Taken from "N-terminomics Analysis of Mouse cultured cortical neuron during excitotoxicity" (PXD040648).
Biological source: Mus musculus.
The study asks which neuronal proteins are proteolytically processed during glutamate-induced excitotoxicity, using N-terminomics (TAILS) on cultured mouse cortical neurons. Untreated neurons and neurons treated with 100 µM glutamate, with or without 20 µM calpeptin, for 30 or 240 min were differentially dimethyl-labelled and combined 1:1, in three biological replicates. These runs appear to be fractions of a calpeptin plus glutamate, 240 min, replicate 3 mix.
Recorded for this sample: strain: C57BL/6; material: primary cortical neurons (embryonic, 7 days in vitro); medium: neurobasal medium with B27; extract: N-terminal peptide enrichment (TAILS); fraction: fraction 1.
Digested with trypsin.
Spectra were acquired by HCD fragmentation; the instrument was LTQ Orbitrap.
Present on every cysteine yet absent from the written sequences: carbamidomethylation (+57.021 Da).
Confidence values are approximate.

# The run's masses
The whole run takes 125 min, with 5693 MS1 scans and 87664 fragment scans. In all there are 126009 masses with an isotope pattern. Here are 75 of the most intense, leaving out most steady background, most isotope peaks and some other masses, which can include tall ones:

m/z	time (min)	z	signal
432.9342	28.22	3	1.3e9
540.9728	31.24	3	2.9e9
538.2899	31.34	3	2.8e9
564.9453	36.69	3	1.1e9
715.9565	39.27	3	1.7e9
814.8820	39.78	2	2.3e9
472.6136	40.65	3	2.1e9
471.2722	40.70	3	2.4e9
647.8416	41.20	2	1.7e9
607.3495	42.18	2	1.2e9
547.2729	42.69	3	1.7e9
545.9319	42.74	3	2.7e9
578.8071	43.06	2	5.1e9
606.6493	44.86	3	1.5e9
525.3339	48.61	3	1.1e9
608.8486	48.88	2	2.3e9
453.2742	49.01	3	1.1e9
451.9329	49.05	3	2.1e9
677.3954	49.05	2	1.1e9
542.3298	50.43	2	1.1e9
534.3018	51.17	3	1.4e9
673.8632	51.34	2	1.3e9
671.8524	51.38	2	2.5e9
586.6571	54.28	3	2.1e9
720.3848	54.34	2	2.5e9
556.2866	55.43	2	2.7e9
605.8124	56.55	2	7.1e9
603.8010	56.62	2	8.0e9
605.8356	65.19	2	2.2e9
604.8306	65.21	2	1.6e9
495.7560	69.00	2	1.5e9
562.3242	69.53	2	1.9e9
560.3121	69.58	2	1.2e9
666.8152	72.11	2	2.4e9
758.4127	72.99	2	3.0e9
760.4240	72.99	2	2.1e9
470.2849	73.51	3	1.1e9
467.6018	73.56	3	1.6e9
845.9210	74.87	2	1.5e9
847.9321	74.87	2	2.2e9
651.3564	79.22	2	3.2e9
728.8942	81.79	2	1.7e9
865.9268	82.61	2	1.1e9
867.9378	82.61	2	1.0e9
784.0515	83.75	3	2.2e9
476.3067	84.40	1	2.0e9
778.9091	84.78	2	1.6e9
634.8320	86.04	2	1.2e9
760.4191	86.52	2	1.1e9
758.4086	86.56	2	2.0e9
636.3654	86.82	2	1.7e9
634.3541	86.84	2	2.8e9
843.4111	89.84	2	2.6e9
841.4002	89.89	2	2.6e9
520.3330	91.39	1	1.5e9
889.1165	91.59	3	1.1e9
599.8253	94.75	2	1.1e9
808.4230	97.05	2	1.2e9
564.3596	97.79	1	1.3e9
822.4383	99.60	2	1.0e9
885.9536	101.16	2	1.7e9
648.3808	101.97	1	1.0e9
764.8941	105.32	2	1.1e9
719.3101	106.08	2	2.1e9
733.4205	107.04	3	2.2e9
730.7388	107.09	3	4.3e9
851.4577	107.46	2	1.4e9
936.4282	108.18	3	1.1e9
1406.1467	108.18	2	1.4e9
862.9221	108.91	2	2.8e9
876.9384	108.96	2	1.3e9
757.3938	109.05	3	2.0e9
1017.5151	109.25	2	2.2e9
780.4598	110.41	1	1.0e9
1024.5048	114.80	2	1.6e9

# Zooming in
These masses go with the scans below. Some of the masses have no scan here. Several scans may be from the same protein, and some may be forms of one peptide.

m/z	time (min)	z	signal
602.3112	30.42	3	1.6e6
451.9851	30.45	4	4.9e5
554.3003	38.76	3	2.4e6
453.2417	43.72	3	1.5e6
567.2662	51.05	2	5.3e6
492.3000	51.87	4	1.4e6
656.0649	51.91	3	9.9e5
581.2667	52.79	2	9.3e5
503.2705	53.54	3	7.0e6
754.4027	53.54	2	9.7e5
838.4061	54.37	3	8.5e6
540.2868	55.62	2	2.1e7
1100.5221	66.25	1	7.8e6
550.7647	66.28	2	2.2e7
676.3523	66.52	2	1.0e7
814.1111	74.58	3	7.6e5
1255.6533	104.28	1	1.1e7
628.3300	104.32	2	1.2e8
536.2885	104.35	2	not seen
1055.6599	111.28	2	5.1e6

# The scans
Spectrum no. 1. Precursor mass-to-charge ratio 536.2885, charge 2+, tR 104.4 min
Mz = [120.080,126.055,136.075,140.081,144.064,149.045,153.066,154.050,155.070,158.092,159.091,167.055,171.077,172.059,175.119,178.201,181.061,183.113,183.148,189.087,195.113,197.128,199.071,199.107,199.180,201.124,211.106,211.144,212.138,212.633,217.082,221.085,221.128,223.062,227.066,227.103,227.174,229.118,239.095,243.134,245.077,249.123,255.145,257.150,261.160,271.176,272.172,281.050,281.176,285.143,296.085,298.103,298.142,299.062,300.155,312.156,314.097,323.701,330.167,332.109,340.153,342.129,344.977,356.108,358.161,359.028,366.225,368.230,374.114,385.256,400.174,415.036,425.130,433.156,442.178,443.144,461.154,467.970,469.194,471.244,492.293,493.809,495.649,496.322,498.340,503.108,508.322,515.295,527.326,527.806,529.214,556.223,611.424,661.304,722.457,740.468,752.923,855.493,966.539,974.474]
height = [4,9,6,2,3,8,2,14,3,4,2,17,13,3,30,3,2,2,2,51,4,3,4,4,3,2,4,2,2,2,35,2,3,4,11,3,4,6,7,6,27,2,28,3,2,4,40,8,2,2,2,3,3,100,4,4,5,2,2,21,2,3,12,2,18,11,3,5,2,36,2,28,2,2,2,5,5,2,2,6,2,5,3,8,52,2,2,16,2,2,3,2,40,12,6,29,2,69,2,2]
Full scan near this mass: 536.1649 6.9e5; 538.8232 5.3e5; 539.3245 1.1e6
Annotation: y1-17 = 158.092, y1 = 175.119, int(LP-28) = 183.148, a2 = 189.087, b2-18 = 199.071, int(LL-28) = 199.180, int(LP) = 211.144, b2 = 217.082, int(ED-18) = 227.066, int(LL) = 227.174, int(EL) = 243.134, int(ED) = 245.077, y2-17 = 255.145, y2 = 272.172, b3-18 = 314.097, b3 = 332.109, int(DEL-18) = 340.153, int(DEL) = 358.161, y3-17 = 368.230, y3 = 385.256, a4 = 433.156, b4-18 = 443.144, b4 = 461.154, int(DELL) = 471.244, y4 = 498.340, b5-18 = 556.223, y5 = 611.424, y6-18 = 722.457, y6 = 740.468, y7 = 855.493
Proposed peptide: SEDELLLPR, 0.99
Source protein: Immunoglobulin-binding protein 1 (Igbp1, Q61249)

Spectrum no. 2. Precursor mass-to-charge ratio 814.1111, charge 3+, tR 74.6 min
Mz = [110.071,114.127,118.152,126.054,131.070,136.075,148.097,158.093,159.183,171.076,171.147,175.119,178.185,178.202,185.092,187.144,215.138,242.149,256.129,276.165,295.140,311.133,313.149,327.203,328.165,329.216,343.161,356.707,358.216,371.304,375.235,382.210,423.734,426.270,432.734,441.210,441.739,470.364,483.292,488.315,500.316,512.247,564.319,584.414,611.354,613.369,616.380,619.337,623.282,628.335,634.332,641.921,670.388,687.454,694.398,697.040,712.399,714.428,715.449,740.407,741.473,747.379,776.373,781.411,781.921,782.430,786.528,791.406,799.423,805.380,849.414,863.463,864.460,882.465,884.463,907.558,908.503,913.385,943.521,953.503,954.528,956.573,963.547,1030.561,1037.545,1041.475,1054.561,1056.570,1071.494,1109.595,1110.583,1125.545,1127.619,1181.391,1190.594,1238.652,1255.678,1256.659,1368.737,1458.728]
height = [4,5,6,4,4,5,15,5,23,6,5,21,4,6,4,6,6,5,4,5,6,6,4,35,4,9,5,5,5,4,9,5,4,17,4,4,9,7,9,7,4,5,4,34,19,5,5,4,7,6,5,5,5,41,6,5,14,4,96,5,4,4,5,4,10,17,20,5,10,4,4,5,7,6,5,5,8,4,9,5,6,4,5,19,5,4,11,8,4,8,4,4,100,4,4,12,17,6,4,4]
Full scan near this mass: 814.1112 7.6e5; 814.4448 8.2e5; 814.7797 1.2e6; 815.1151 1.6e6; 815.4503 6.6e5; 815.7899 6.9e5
Annotation: y1-17 = 158.093, a2 = 171.147, y1 = 175.119, int(PS) = 185.092, int(TI-28) = 187.144, int(TI) = 215.138, int(LQ) = 242.149, y2 = 276.165, int(QPS-18) = 295.140, int(QPS) = 313.149, b3 = 327.203, y3-17 = 358.216, y3 = 375.235, b4 = 426.270, int(QPSQ) = 441.210, b5 = 483.292, y4 = 488.315, int(PSQQA) = 512.247, y10^2 = 564.319, b6 = 611.354, y5 = 616.380, y11-18^2 = 619.337, y11^2 = 628.335, y6-17 = 670.388, b7-18 = 694.398, b7 = 712.399, b8-18 = 781.411, b8 = 799.423, b9-18 = 882.465, y8 = 943.521, b10-18 = 953.503, y9 = 1030.561, b11-18 = 1054.561, y10-18 = 1109.595, y10-17 = 1110.583, y10 = 1127.619, y11-17 = 1238.652, y11 = 1255.678, y12 = 1368.737
Proposed peptide: [+28.0313]-GLQVGQTSTATIQPSQQAQIVTR, 0.90
Source protein: TOX high mobility group box family member 4 (Tox4, Q8BU11)

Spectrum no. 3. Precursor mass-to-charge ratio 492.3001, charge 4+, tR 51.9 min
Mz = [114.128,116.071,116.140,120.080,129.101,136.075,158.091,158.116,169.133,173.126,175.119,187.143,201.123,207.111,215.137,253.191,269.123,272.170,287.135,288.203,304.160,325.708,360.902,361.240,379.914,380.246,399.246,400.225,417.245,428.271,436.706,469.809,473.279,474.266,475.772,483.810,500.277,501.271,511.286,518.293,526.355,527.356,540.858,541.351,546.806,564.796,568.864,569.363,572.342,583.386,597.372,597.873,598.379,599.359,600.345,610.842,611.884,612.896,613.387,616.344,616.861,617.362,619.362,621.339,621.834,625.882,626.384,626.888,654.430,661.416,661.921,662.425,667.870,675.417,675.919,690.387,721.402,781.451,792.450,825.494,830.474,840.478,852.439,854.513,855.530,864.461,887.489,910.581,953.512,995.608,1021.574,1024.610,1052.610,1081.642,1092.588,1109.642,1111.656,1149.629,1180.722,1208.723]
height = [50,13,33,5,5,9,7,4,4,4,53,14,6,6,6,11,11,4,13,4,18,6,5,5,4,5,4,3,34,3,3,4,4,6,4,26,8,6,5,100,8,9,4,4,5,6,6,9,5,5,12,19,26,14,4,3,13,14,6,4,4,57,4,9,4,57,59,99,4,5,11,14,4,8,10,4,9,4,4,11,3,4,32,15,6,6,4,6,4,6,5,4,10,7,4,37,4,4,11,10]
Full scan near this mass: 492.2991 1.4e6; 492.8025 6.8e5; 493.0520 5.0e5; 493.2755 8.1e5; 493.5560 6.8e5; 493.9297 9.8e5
Annotation: a1 = 114.128, y1-17 = 158.091, y1 = 175.119, y2-17 = 287.135, y2 = 304.160, y3 = 417.245, b9^2 = 483.810, y4-17 = 501.271, y4 = 518.293, b11^2 = 568.864, b12^2 = 597.372, y5 = 617.362, b13^2 = 625.882, b13^2 iso1 = 626.384, b14^2 = 675.417, b14^2 iso1 = 675.919, y8 = 830.474, y9 = 887.489
Proposed peptide: [+28.0313]-IK[+28.0313]VNGK[+28.0313]AGNLGGGVVTIER, 0.90
Source protein: Large ribosomal subunit protein eL22 (Rpl22, P67984)

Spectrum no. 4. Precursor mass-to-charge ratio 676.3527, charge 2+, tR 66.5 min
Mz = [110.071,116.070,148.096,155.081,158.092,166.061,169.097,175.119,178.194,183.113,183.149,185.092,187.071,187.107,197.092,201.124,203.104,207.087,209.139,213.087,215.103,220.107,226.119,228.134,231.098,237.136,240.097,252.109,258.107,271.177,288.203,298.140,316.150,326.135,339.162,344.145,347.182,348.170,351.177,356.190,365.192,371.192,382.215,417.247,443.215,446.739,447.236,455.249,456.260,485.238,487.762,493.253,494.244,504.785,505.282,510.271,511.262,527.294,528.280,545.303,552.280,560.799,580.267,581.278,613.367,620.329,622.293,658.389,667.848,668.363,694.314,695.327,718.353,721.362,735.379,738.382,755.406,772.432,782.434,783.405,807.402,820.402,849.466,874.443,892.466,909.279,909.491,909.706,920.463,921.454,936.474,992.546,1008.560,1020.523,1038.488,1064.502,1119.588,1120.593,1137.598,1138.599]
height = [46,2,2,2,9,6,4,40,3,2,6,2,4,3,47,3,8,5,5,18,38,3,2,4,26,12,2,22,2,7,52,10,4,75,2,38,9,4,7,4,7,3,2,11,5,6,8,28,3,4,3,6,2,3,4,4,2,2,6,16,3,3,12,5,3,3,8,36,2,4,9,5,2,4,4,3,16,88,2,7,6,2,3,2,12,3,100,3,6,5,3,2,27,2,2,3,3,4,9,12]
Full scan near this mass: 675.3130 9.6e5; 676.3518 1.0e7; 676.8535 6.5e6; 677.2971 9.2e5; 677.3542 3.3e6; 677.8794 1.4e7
Annotation: immonium H = 110.071, y1-17 = 158.092, y1 = 175.119, a2 = 187.107, b2-18 = 197.092, int(TE-28) = 203.104, int(VH-28) = 209.139, int(TE-18) = 213.087, b2 = 215.103, int(NL) = 228.134, int(TE) = 231.098, int(VH) = 237.136, int(QE-18) = 240.097, int(HN) = 252.109, int(QE) = 258.107, y2-17 = 271.177, y2 = 288.203, a3 = 316.150, b3-18 = 326.135, b3 = 344.145, int(VHN) = 351.177, int(NLQ) = 356.190, int(HNL) = 365.192, int(LQE) = 371.192, y3 = 417.247, b4 = 443.215, y7-17^2 = 446.739, y7^2 = 455.249, int(NLQE) = 485.238, int(HNLQ) = 493.253, y8^2 = 504.785, y8^2 iso1 = 505.282, y4-18 = 527.294, y4-17 = 528.280, y4 = 545.303, y5 = 658.389, b6 = 694.314, y6-17 = 755.406, y6 = 772.432, b7 = 807.402, y7-17 = 892.466, y7 = 909.491, y8 = 1008.560, b9 = 1064.502, y9-18 = 1119.588, y9-18 iso1 = 1120.593, y9 = 1137.598, y9 iso1 = 1138.599
Proposed peptide: [+42.0106]-ATEVHNLQELR, 0.99
Source protein: Golgin subfamily A member 7B (GOLGA7B, Q9D428)

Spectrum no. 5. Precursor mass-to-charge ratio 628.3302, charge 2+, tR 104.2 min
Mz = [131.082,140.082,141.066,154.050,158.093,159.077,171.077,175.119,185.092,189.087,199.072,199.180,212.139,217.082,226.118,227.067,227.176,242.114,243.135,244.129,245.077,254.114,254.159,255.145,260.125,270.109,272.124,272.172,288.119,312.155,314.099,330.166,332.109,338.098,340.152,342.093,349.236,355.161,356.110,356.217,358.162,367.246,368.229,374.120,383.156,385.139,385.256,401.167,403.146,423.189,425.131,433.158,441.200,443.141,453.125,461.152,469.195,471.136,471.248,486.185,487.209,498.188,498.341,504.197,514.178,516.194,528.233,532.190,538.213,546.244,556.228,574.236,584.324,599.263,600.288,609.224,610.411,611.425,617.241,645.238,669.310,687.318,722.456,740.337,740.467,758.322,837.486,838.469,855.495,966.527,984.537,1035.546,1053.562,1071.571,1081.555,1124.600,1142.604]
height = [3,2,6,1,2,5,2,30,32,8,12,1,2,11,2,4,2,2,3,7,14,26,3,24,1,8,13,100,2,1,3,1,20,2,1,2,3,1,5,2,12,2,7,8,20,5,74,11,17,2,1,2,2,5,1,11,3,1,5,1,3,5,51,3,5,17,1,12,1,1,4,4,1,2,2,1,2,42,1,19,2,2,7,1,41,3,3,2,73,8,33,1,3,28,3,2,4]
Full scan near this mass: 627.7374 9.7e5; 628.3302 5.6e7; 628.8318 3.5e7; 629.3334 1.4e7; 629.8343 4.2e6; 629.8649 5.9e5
Compared with scan 1, this peptide measures about 184.08 Da heavier. Recurring here: scan 1's y1, y2, y3, y4, y5, y6 and y7. Moved by the same mass: scan 1's b2 to 401.167 (b4 here), b3 to 516.194 (b5 here), b4 to 645.238 (b6 here).
Annotation: int(AS-28) = 131.082, int(AS-18) = 141.066, y1-17 = 158.093, int(AS) = 159.077, y1 = 175.119, b2 = 185.092, int(SE-28) = 189.087, int(SE-18) = 199.072, int(LL-28) = 199.180, int(SE) = 217.082, int(ED-18) = 227.067, int(LL) = 227.176, int(EL) = 243.135, a3 = 244.129, int(ED) = 245.077, b3-18 = 254.114, y2-17 = 255.145, int(ASE-18) = 270.109, b3 = 272.124, y2 = 272.172, int(ASE) = 288.119, int(SED-18) = 314.099, int(SED) = 332.109, int(DEL-18) = 340.152, int(EDE-18) = 356.110, int(ELL) = 356.217, int(DEL) = 358.162, y3-18 = 367.246, y3-17 = 368.229, int(EDE) = 374.120, b4-18 = 383.156, y3 = 385.256, b4 = 401.167, int(ASED) = 403.146, int(SEDE) = 461.152, int(DELL) = 471.248, b5-18 = 498.188, y4 = 498.341, b5 = 516.194, y5 = 611.425, a6 = 617.241, b6 = 645.238, y6-18 = 722.456, y6 = 740.467, b7 = 758.322, y7-18 = 837.486, y7-17 = 838.469, y7 = 855.495, y8-18 = 966.527, y8 = 984.537, y9-18 = 1053.562, y9 = 1071.571, y10-18 = 1124.600, y10 = 1142.604
Proposed peptide: [+42.0106]-AASEDELLLPR, 0.99
Source protein: Immunoglobulin-binding protein 1 (Igbp1, Q61249)

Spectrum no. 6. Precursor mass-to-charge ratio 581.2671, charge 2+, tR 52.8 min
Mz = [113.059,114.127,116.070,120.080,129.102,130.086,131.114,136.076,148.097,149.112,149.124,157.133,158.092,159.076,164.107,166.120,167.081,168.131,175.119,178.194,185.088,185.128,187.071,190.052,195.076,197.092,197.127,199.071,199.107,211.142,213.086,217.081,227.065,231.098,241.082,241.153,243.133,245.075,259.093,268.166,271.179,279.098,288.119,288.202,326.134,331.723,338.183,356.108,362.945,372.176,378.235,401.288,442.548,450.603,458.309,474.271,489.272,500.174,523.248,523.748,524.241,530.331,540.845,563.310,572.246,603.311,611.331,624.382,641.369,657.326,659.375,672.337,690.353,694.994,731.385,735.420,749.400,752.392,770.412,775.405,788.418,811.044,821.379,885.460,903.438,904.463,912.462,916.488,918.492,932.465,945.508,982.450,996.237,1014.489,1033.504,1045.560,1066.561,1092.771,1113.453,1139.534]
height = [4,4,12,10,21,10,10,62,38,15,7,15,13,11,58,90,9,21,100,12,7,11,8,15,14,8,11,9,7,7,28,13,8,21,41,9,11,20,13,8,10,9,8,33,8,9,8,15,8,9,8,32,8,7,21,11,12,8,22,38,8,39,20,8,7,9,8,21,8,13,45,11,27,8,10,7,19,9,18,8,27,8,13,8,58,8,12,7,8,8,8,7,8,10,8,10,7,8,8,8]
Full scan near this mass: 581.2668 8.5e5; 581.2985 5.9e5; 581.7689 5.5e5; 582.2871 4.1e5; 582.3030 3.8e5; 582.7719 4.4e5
Annotation: y1-17 = 158.092, y1 = 175.119, a2 = 231.098, b2-18 = 241.082, b2 = 259.093, y2-17 = 271.179, y2 = 288.202, b3-18 = 356.108, int(EEL) = 372.176, y3 = 401.288, y4 = 530.331, y5-18 = 641.369, y5 = 659.375, y6-18 = 770.412, y6 = 788.418, y7 = 903.438
Proposed peptide: EEDEEELLR, 0.99
Source protein: Actin-binding LIM protein 1 (Ablim1, Q8K4G5)

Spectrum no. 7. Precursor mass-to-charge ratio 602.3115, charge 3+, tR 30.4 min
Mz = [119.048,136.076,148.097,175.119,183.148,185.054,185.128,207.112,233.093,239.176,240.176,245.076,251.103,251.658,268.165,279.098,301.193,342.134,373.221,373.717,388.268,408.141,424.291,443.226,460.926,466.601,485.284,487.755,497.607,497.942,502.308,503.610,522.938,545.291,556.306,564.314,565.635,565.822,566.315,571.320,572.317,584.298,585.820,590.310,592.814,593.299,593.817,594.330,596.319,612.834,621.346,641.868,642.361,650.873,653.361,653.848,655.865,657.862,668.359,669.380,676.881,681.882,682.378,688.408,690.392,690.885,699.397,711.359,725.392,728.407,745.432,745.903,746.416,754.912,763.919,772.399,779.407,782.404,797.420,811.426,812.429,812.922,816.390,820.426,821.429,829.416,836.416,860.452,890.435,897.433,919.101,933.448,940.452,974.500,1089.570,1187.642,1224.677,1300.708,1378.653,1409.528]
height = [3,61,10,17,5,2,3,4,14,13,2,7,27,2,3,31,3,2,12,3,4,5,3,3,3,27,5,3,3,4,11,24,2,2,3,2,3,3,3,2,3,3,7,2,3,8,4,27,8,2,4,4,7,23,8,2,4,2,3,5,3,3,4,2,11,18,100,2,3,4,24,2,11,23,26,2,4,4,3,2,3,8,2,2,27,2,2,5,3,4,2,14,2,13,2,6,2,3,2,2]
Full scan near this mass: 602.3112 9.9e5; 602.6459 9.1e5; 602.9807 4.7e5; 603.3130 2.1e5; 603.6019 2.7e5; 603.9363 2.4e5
Annotation: immonium Y = 136.076, y1 = 175.119, int(DE) = 245.076, a2 = 251.103, y4^2 = 251.658, int(PLG) = 268.165, b2 = 279.098, y5^2 = 301.193, y7^2 = 373.221, y3 = 388.268, b3 = 408.141, int(PLGK[+28.0313]) = 424.291, int(GK[+28.0313]ND) = 443.226, y13^3 = 466.601, y4-17 = 485.284, y9^2 = 487.755, y4 = 502.308, y10^2 = 565.822, y11-17^2 = 585.820, y11^2 = 594.330, y12-18^2 = 641.868, y12-17^2 = 642.361, y12^2 = 650.873, int(PLGK[+28.0313]ND) = 653.361, y6 = 688.408, y13-18^2 = 690.392, y13-17^2 = 690.885, y13^2 = 699.397, y7-17 = 728.407, y7 = 745.432, y14-18^2 = 754.912, y14^2 = 763.919, y15-18^2 = 812.429, y15-17^2 = 812.922, y15^2 = 821.429, y8 = 860.452, y9 = 974.500, y11 = 1187.642
Proposed peptide: YDEPLGK[+28.0313]NDGSVNGK[+28.0313]R, 0.90
Source protein: Tubulin-folding cofactor B (Tbcb, Q9D1E6)

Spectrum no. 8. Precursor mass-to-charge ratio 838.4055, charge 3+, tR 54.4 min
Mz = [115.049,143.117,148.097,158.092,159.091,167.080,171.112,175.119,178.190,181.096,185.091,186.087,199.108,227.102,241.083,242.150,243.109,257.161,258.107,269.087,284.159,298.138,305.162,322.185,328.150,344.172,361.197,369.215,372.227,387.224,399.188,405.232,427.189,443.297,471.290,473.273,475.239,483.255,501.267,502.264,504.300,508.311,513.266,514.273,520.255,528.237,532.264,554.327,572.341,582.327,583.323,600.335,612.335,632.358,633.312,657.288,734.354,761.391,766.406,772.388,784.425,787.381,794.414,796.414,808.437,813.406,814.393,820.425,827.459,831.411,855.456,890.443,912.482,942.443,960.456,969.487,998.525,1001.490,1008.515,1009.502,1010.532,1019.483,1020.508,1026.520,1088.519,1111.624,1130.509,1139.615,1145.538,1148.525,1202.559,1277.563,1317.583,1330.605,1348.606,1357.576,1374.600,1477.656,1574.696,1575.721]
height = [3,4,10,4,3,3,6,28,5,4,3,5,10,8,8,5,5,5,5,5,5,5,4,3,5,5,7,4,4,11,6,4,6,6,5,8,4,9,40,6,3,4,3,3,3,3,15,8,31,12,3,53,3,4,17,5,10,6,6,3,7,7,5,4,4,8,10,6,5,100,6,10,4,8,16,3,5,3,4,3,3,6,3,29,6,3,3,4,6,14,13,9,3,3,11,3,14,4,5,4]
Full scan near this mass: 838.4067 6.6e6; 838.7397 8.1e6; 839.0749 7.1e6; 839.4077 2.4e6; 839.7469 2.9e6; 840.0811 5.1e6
Annotation: int(GG) = 115.049, int(GI-28) = 143.117, y1-17 = 158.092, immonium W = 159.091, int(GI) = 171.112, y1 = 175.119, int(PT-18) = 181.096, int(PS) = 185.091, int(GQ) = 186.087, int(PT) = 199.108, int(EP) = 227.102, int(GGQ) = 243.109, int(QE) = 258.107, int(VPS) = 284.159, int(EPT) = 328.150, y2-17 = 344.172, y2 = 361.197, b3-18 = 369.215, int(TK[+28.0313]N) = 372.227, b3 = 387.224, int(TK[+28.0313]NV) = 471.290, a4 = 473.273, y3 = 475.239, b4-18 = 483.255, b4 = 501.267, y4 = 532.264, a5 = 572.341, b5-18 = 582.327, b5 = 600.335, y5 = 633.312, y6 = 734.354, b7-18 = 766.406, b7 = 784.425, y7-18 = 813.406, y7-17 = 814.393, a8 = 827.459, y7 = 831.411, b8 = 855.456, b19^2 = 890.443, b9 = 912.482, y8-18 = 942.443, y8 = 960.456, b10 = 969.487, a11 = 998.525, b11-18 = 1008.515, b11-17 = 1009.502, b11 = 1026.520, y9 = 1088.519, b12 = 1139.615, y10 = 1145.538, y11 = 1202.559, y12 = 1317.583, y13-17 = 1357.576, y13 = 1374.600
Proposed peptide: ETK[+28.0313]NVPSAGGGIGDGGQEPTTGNWR, 0.85
Source protein: Dynamin-1-like protein (Dnm1l, Q8K1M6)

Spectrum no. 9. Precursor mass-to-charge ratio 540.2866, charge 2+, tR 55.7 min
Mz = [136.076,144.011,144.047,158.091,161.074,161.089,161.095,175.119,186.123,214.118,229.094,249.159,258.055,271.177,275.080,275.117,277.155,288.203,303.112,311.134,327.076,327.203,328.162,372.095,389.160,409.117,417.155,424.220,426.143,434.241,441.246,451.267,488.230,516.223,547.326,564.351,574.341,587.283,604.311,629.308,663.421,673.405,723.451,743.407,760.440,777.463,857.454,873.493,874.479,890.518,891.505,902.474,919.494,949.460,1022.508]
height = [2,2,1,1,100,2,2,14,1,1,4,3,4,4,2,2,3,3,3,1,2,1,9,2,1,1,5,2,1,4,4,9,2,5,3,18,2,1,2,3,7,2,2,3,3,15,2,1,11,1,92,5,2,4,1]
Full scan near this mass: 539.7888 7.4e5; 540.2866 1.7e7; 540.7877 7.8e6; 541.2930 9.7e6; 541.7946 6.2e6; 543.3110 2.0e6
Annotation: immonium Y = 136.076, y1-17 = 158.091, a1 = 161.074, y1 = 175.119, int(NV-28) = 186.123, int(NV) = 214.118, int(NN) = 229.094, int(LY-28) = 249.159, y2-17 = 271.177, a2 = 275.117, int(LY) = 277.155, y2 = 288.203, b2 = 303.112, int(NVL) = 327.203, int(NNV) = 328.162, a3 = 389.160, b3 = 417.155, y3-17 = 434.241, int(NNVL) = 441.246, y3 = 451.267, a4 = 488.230, b4 = 516.223, y4-17 = 547.326, y4 = 564.351, b5 = 629.308, y5 = 663.421, y6-17 = 760.440, y6 = 777.463, y7-17 = 874.479, y7 = 891.505
Proposed peptide: [+28.0313]-CNNVLYIR, 0.90
Source protein: Small nuclear ribonucleoprotein F (Snrpf, P62307)

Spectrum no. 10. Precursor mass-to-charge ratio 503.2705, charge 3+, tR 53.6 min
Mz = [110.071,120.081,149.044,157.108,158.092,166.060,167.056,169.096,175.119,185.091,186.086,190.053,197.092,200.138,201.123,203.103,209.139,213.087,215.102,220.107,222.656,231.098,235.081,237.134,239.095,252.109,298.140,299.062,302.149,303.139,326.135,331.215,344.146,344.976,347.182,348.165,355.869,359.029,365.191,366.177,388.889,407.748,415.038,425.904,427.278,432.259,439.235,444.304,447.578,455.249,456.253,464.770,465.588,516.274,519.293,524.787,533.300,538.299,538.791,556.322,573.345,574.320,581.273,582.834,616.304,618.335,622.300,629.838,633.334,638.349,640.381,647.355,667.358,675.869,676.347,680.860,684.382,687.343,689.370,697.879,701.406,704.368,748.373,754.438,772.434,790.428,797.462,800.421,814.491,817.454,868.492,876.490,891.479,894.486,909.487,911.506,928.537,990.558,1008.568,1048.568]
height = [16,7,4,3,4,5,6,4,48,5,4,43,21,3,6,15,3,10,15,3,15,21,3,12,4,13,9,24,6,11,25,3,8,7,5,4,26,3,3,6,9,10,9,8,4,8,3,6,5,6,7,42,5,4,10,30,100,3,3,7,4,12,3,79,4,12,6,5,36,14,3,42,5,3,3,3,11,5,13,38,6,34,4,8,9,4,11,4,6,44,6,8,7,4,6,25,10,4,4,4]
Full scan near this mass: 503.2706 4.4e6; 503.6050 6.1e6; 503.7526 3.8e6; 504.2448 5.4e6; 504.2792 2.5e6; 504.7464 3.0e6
Against scan 4, the neutral mass is about 156.10 Da heavier. Shared peaks include scan 4's b2, b3 and y1. Moved by the same mass: scan 4's y2 to 444.304 (y3 here), y3 to 573.345 (y4 here), y4 to 701.406 (y5 here), y5 to 814.491 (y6 here), y6 to 928.537 (y7 here).
Annotation: immonium H = 110.071, y1-18 = 157.108, y1-17 = 158.092, y1 = 175.119, b2-18 = 197.092, int(TE-28) = 203.103, int(VH-28) = 209.139, int(TE-18) = 213.087, b2 = 215.102, y3^2 = 222.656, int(TE) = 231.098, int(VH) = 237.134, int(HN) = 252.109, b3-18 = 326.135, b3 = 344.146, int(EVH-18) = 348.165, int(HNL) = 365.191, int(EVH) = 366.177, y9^3 = 388.889, y6^2 = 407.748, y3-17 = 427.278, y3 = 444.304, y7-17^2 = 456.253, y7^2 = 464.770, y11^3 = 465.588, y8-17^2 = 524.787, y8^2 = 533.300, y4-17 = 556.322, y4 = 573.345, y9-17^2 = 574.320, y9^2 = 582.834, y10-18^2 = 638.349, y10^2 = 647.355, y5-17 = 684.382, y11-17^2 = 689.370, y11^2 = 697.879, y5 = 701.406, y6-17 = 797.462, y6 = 814.491, y7-17 = 911.506, y7 = 928.537, y8-17 = 1048.568
Proposed peptide: [+42.0106]-ATEVHNLQELRR, 0.99
Source protein: Golgin subfamily A member 7B (GOLGA7B, Q9D428)

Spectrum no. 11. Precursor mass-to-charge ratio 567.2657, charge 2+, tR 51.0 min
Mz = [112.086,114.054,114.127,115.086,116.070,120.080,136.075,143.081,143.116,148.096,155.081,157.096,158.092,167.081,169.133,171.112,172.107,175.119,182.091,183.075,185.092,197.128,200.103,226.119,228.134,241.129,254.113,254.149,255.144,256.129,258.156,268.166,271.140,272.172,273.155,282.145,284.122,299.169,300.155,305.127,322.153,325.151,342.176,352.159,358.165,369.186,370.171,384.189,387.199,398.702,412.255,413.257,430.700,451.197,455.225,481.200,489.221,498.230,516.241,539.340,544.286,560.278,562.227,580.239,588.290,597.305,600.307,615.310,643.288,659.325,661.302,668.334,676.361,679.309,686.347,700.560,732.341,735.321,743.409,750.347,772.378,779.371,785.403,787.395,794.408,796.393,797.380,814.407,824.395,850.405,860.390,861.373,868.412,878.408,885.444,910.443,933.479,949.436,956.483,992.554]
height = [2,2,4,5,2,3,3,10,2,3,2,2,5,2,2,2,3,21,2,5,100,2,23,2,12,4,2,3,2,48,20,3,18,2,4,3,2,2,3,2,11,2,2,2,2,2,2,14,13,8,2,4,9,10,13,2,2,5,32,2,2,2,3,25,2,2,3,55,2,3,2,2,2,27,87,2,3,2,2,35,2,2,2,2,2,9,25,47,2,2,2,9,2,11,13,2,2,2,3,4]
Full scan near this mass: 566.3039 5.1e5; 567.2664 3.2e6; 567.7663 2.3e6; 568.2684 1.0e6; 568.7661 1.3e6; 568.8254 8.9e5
Annotation: immonium R-17 = 112.086, b1 = 114.054, int(AA-28) = 115.086, int(AA) = 143.081, int(AV-28) = 143.116, a2 = 157.096, y1-17 = 158.092, b2-18 = 167.081, int(AV) = 171.112, int(AQ-28) = 172.107, y1 = 175.119, b2 = 185.092, int(AQ) = 200.103, a3 = 228.134, b3 = 256.129, y2-64 = 258.156, int(AAQ) = 271.140, int(AVE-18) = 282.145, int(QAV) = 299.169, int(AVE) = 300.155, y2-17 = 305.127, y2 = 322.153, int(AAQA) = 342.176, b4 = 384.189, y3-64 = 387.199, y7-18^2 = 430.700, y3 = 451.197, b5 = 455.225, y4-64 = 516.241, y4-18 = 562.227, y4 = 580.239, y5-64 = 615.310, y5-18 = 661.302, y5 = 679.309, y6-64 = 686.347, y6-18 = 732.341, y6 = 750.347, y7-64 = 814.407, y7-18 = 860.390, y7-17 = 861.373, y7 = 878.408, y8-64 = 885.444, y8 = 949.436, y9-64 = 956.483
Proposed peptide: [+42.0106]-AAAQAVEEM[+15.9949]R, 0.99
Source protein: DNA-directed RNA polymerases I and III subunit RPAC1 (Polr1c, P52432)

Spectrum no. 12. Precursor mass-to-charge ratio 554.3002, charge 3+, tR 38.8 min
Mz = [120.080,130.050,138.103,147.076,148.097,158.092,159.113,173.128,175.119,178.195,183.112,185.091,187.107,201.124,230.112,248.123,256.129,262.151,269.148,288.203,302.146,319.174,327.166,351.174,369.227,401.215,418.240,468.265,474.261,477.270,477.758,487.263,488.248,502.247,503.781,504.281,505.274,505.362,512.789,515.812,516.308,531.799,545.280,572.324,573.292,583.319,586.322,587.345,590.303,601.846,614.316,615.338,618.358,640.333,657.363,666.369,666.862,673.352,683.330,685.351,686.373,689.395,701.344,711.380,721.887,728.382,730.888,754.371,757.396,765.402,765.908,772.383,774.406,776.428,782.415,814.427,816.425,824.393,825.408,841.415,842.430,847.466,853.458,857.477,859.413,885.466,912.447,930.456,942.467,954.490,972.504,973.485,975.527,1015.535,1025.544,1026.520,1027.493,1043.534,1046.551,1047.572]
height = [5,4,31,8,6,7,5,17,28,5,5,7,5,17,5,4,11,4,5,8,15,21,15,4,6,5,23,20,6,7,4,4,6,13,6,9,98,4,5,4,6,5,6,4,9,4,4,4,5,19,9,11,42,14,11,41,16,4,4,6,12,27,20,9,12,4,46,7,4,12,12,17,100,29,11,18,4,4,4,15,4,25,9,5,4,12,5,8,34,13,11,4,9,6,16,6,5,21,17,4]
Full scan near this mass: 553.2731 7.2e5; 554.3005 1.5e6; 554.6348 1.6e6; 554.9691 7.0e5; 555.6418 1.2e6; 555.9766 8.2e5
Annotation: y1-17 = 158.092, int(SV-28) = 159.113, a2 = 173.128, y1 = 175.119, b2-18 = 183.112, int(SV) = 187.107, b2 = 201.124, int(ASA) = 230.112, y2 = 262.151, y3-17 = 302.146, y3 = 319.174, y4-17 = 401.215, y4 = 418.240, y5-18 = 487.263, y5-17 = 488.248, y5 = 505.274, a5 = 587.345, y12^2 = 601.846, b5 = 615.338, y6 = 618.358, y13-18^2 = 657.363, y13^2 = 666.369, b6 = 686.373, y7 = 689.395, y14-18^2 = 721.887, y14^2 = 730.888, y15-18^2 = 765.402, y15-18^2 iso1 = 765.908, y15^2 = 774.406, y8 = 776.428, b7 = 814.427, y9 = 847.466, a8 = 857.477, b8 = 885.466, b9-18 = 954.490, b9 = 972.504, y10 = 975.527, b10-17 = 1026.520, b10 = 1043.534, y11 = 1046.551
Proposed peptide: LSEEK[+28.0313]AQASAISVGSR, 0.90
Source protein: Tubulin-folding cofactor B (Tbcb, Q9D1E6)

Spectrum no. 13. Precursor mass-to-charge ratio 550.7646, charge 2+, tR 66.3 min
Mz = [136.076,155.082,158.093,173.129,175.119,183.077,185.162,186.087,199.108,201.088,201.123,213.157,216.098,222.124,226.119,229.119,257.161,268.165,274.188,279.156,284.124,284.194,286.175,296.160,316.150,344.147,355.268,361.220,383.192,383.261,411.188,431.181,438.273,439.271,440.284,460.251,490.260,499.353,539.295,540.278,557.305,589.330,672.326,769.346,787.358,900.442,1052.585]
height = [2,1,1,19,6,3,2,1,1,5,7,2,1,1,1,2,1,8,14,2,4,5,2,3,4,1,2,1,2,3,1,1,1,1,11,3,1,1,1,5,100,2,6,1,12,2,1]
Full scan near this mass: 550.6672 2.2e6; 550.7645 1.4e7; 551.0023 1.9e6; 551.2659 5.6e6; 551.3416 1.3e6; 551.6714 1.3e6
Annotation: int(PG) = 155.082, y1-17 = 158.093, int(SL-28) = 173.129, y1 = 175.119, b2-18 = 183.077, b2 = 201.088, int(SL) = 201.123, int(LD) = 229.119, y2-17 = 257.161, y2 = 274.188, y5^2 = 279.156, int(PGE) = 284.124, a3 = 286.175, b3-18 = 296.160, int(SLD) = 316.150, int(LDD) = 344.147, int(PGEV) = 383.192, b4-18 = 411.188, y4 = 460.251, y5-18 = 539.295, y5-17 = 540.278, y5 = 557.305, y6 = 672.326, y7-18 = 769.346, y7 = 787.358, y8 = 900.442
Proposed peptide: [+42.0106]-ASLDDPGEVR, 0.99
Source protein: Rabenosyn-5 (Rbsn, Q80Y56)

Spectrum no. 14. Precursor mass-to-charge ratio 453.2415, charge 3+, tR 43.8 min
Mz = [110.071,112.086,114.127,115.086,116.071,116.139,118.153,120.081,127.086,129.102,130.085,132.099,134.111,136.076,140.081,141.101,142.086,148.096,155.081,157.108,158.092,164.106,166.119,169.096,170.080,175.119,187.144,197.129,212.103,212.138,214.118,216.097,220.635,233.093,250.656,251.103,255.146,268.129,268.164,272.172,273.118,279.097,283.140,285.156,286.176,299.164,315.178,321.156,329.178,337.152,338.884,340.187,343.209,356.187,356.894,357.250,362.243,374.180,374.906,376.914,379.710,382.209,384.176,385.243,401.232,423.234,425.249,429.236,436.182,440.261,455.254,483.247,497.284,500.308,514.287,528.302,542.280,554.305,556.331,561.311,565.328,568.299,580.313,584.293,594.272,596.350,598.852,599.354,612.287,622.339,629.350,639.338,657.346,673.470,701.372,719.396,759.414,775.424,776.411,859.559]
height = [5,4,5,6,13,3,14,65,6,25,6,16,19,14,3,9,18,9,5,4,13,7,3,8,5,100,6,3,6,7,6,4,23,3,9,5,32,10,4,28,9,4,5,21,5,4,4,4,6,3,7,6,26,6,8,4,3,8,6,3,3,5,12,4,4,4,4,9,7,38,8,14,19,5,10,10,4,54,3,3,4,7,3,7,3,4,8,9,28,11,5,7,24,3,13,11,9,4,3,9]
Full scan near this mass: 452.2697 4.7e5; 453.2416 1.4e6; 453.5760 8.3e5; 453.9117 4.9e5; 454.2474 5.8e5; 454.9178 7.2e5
Annotation: immonium R-17 = 112.086, a1 = 116.071, immonium F = 120.081, int(GP-28) = 127.086, int(PA-28) = 141.101, b2-17^2 = 142.086, int(GP) = 155.081, y1-18 = 157.108, y1-17 = 158.092, int(PA) = 169.096, y1 = 175.119, int(GGP) = 212.103, y4^2 = 220.635, y2-17 = 255.146, int(K[+28.0313]E-18) = 268.164, y2 = 272.172, int(GGPA) = 283.140, int(K[+28.0313]E) = 286.176, b5^2 = 329.178, y3 = 343.209, int(K[+28.0313]EV) = 385.243, y4-17 = 423.234, b3 = 429.236, y4 = 440.261, y5 = 497.284, a4 = 500.308, int(K[+28.0313]EVE) = 514.287, b4 = 528.302, y6 = 554.305, a5 = 629.350, b5-18 = 639.338, b5 = 657.346, y7 = 701.372
Proposed peptide: [+28.0313]-DK[+28.0313]EVEFGGPAPR, 0.90
Source protein: YLP motif-containing protein 1 (Ylpm1, Q9R0I7)

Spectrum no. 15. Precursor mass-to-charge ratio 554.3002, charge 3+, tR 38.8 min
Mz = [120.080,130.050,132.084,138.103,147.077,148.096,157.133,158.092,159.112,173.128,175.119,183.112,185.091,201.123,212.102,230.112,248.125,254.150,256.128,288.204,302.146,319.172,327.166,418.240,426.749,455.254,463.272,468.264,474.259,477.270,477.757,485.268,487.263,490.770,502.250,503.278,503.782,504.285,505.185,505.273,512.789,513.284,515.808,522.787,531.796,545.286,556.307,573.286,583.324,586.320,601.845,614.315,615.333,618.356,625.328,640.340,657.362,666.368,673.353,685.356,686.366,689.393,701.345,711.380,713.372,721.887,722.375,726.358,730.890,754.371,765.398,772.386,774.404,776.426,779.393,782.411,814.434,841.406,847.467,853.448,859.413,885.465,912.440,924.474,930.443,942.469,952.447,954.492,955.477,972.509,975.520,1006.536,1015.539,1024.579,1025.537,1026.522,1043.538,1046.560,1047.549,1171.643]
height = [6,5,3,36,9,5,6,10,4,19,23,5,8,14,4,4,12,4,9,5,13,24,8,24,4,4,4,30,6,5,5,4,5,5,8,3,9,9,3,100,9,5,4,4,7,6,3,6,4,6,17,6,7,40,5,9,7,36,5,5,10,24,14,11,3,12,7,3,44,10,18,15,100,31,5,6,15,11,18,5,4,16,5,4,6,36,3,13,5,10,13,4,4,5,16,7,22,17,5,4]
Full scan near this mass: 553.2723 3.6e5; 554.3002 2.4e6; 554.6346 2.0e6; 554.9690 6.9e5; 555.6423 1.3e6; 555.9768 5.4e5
The same precursor as scan 12 and at about the same time. Recurring here: scan 12's y8, y9, y10, y11, y12^2, y13^2, y14^2 and y15^2.
Annotation: y1-17 = 158.092, a2 = 173.128, y1 = 175.119, b2-18 = 183.112, b2 = 201.123, int(ASA-18) = 212.102, int(ASA) = 230.112, y3-17 = 302.146, y3 = 319.172, y4 = 418.240, int(EK[+28.0313]AQ) = 485.268, y5-18 = 487.263, int(SEEK[+28.0313]) = 502.250, y5 = 505.273, y12^2 = 601.845, b5 = 615.333, y6 = 618.356, y13-18^2 = 657.362, y13^2 = 666.368, b6 = 686.366, y7 = 689.393, y14-18^2 = 721.887, y14-17^2 = 722.375, y14^2 = 730.890, y15-18^2 = 765.398, y15^2 = 774.404, y8 = 776.426, b7 = 814.434, y9 = 847.467, b8 = 885.465, b9-18 = 954.492, b9-17 = 955.477, y10 = 975.520, a10 = 1015.539, b10 = 1043.538, y11 = 1046.560
Proposed peptide: LSEEK[+28.0313]AQASAISVGSR, 0.90
Source protein: Tubulin-folding cofactor B (Tbcb, Q9D1E6)

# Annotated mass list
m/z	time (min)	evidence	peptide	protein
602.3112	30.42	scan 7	YDEPLGK[+28.0313]NDGSVNGK[+28.0313]R	Tbcb
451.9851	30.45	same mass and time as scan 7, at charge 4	YDEPLGK[+28.0313]NDGSVNGK[+28.0313]R	Tbcb
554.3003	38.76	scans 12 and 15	LSEEK[+28.0313]AQASAISVGSR	Tbcb
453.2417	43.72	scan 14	[+28.0313]-DK[+28.0313]EVEFGGPAPR	Ylpm1
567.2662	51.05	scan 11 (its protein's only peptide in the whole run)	[+42.0106]-AAAQAVEEM[+15.9949]R	Polr1c (rests on one peptide)
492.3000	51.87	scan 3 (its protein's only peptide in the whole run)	[+28.0313]-IK[+28.0313]VNGK[+28.0313]AGNLGGGVVTIER	Rpl22 (rests on one peptide)
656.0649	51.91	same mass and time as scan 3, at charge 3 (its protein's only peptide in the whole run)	[+28.0313]-IK[+28.0313]VNGK[+28.0313]AGNLGGGVVTIER	Rpl22 (rests on one peptide)
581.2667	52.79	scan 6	EEDEEELLR	Ablim1
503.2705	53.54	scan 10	[+42.0106]-ATEVHNLQELRR	GOLGA7B
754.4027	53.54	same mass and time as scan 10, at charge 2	[+42.0106]-ATEVHNLQELRR	GOLGA7B
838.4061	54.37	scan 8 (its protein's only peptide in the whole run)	ETK[+28.0313]NVPSAGGGIGDGGQEPTTGNWR	Dnm1l (rests on one peptide)
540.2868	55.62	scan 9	[+28.0313]-CNNVLYIR	Snrpf
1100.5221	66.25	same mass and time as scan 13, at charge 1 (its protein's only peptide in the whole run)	[+42.0106]-ASLDDPGEVR	Rbsn (rests on one peptide)
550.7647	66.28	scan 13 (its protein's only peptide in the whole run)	[+42.0106]-ASLDDPGEVR	Rbsn (rests on one peptide)
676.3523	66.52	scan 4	[+42.0106]-ATEVHNLQELR	GOLGA7B
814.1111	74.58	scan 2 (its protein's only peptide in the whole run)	[+28.0313]-GLQVGQTSTATIQPSQQAQIVTR	Tox4 (rests on one peptide)
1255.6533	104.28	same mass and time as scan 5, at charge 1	[+42.0106]-AASEDELLLPR	Igbp1
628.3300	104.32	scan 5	[+42.0106]-AASEDELLLPR	Igbp1
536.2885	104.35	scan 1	SEDELLLPR	Igbp1
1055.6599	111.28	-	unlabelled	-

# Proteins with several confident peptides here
- Scans 1 and 5: 2 peptides of Immunoglobulin-binding protein 1 (Igbp1, Q61249). These scans cover residues 2-12 of its 340 residues.
- Scans 4 and 10: 2 peptides of Golgin subfamily A member 7B (GOLGA7B, Q9D428). These scans cover residues 2-13 of its 167 residues.
- Scans 7, 12 and 15: 2 peptides of Tubulin-folding cofactor B (Tbcb, Q9D1E6). These scans cover residues 149-164 and 197-212 of its 244 residues.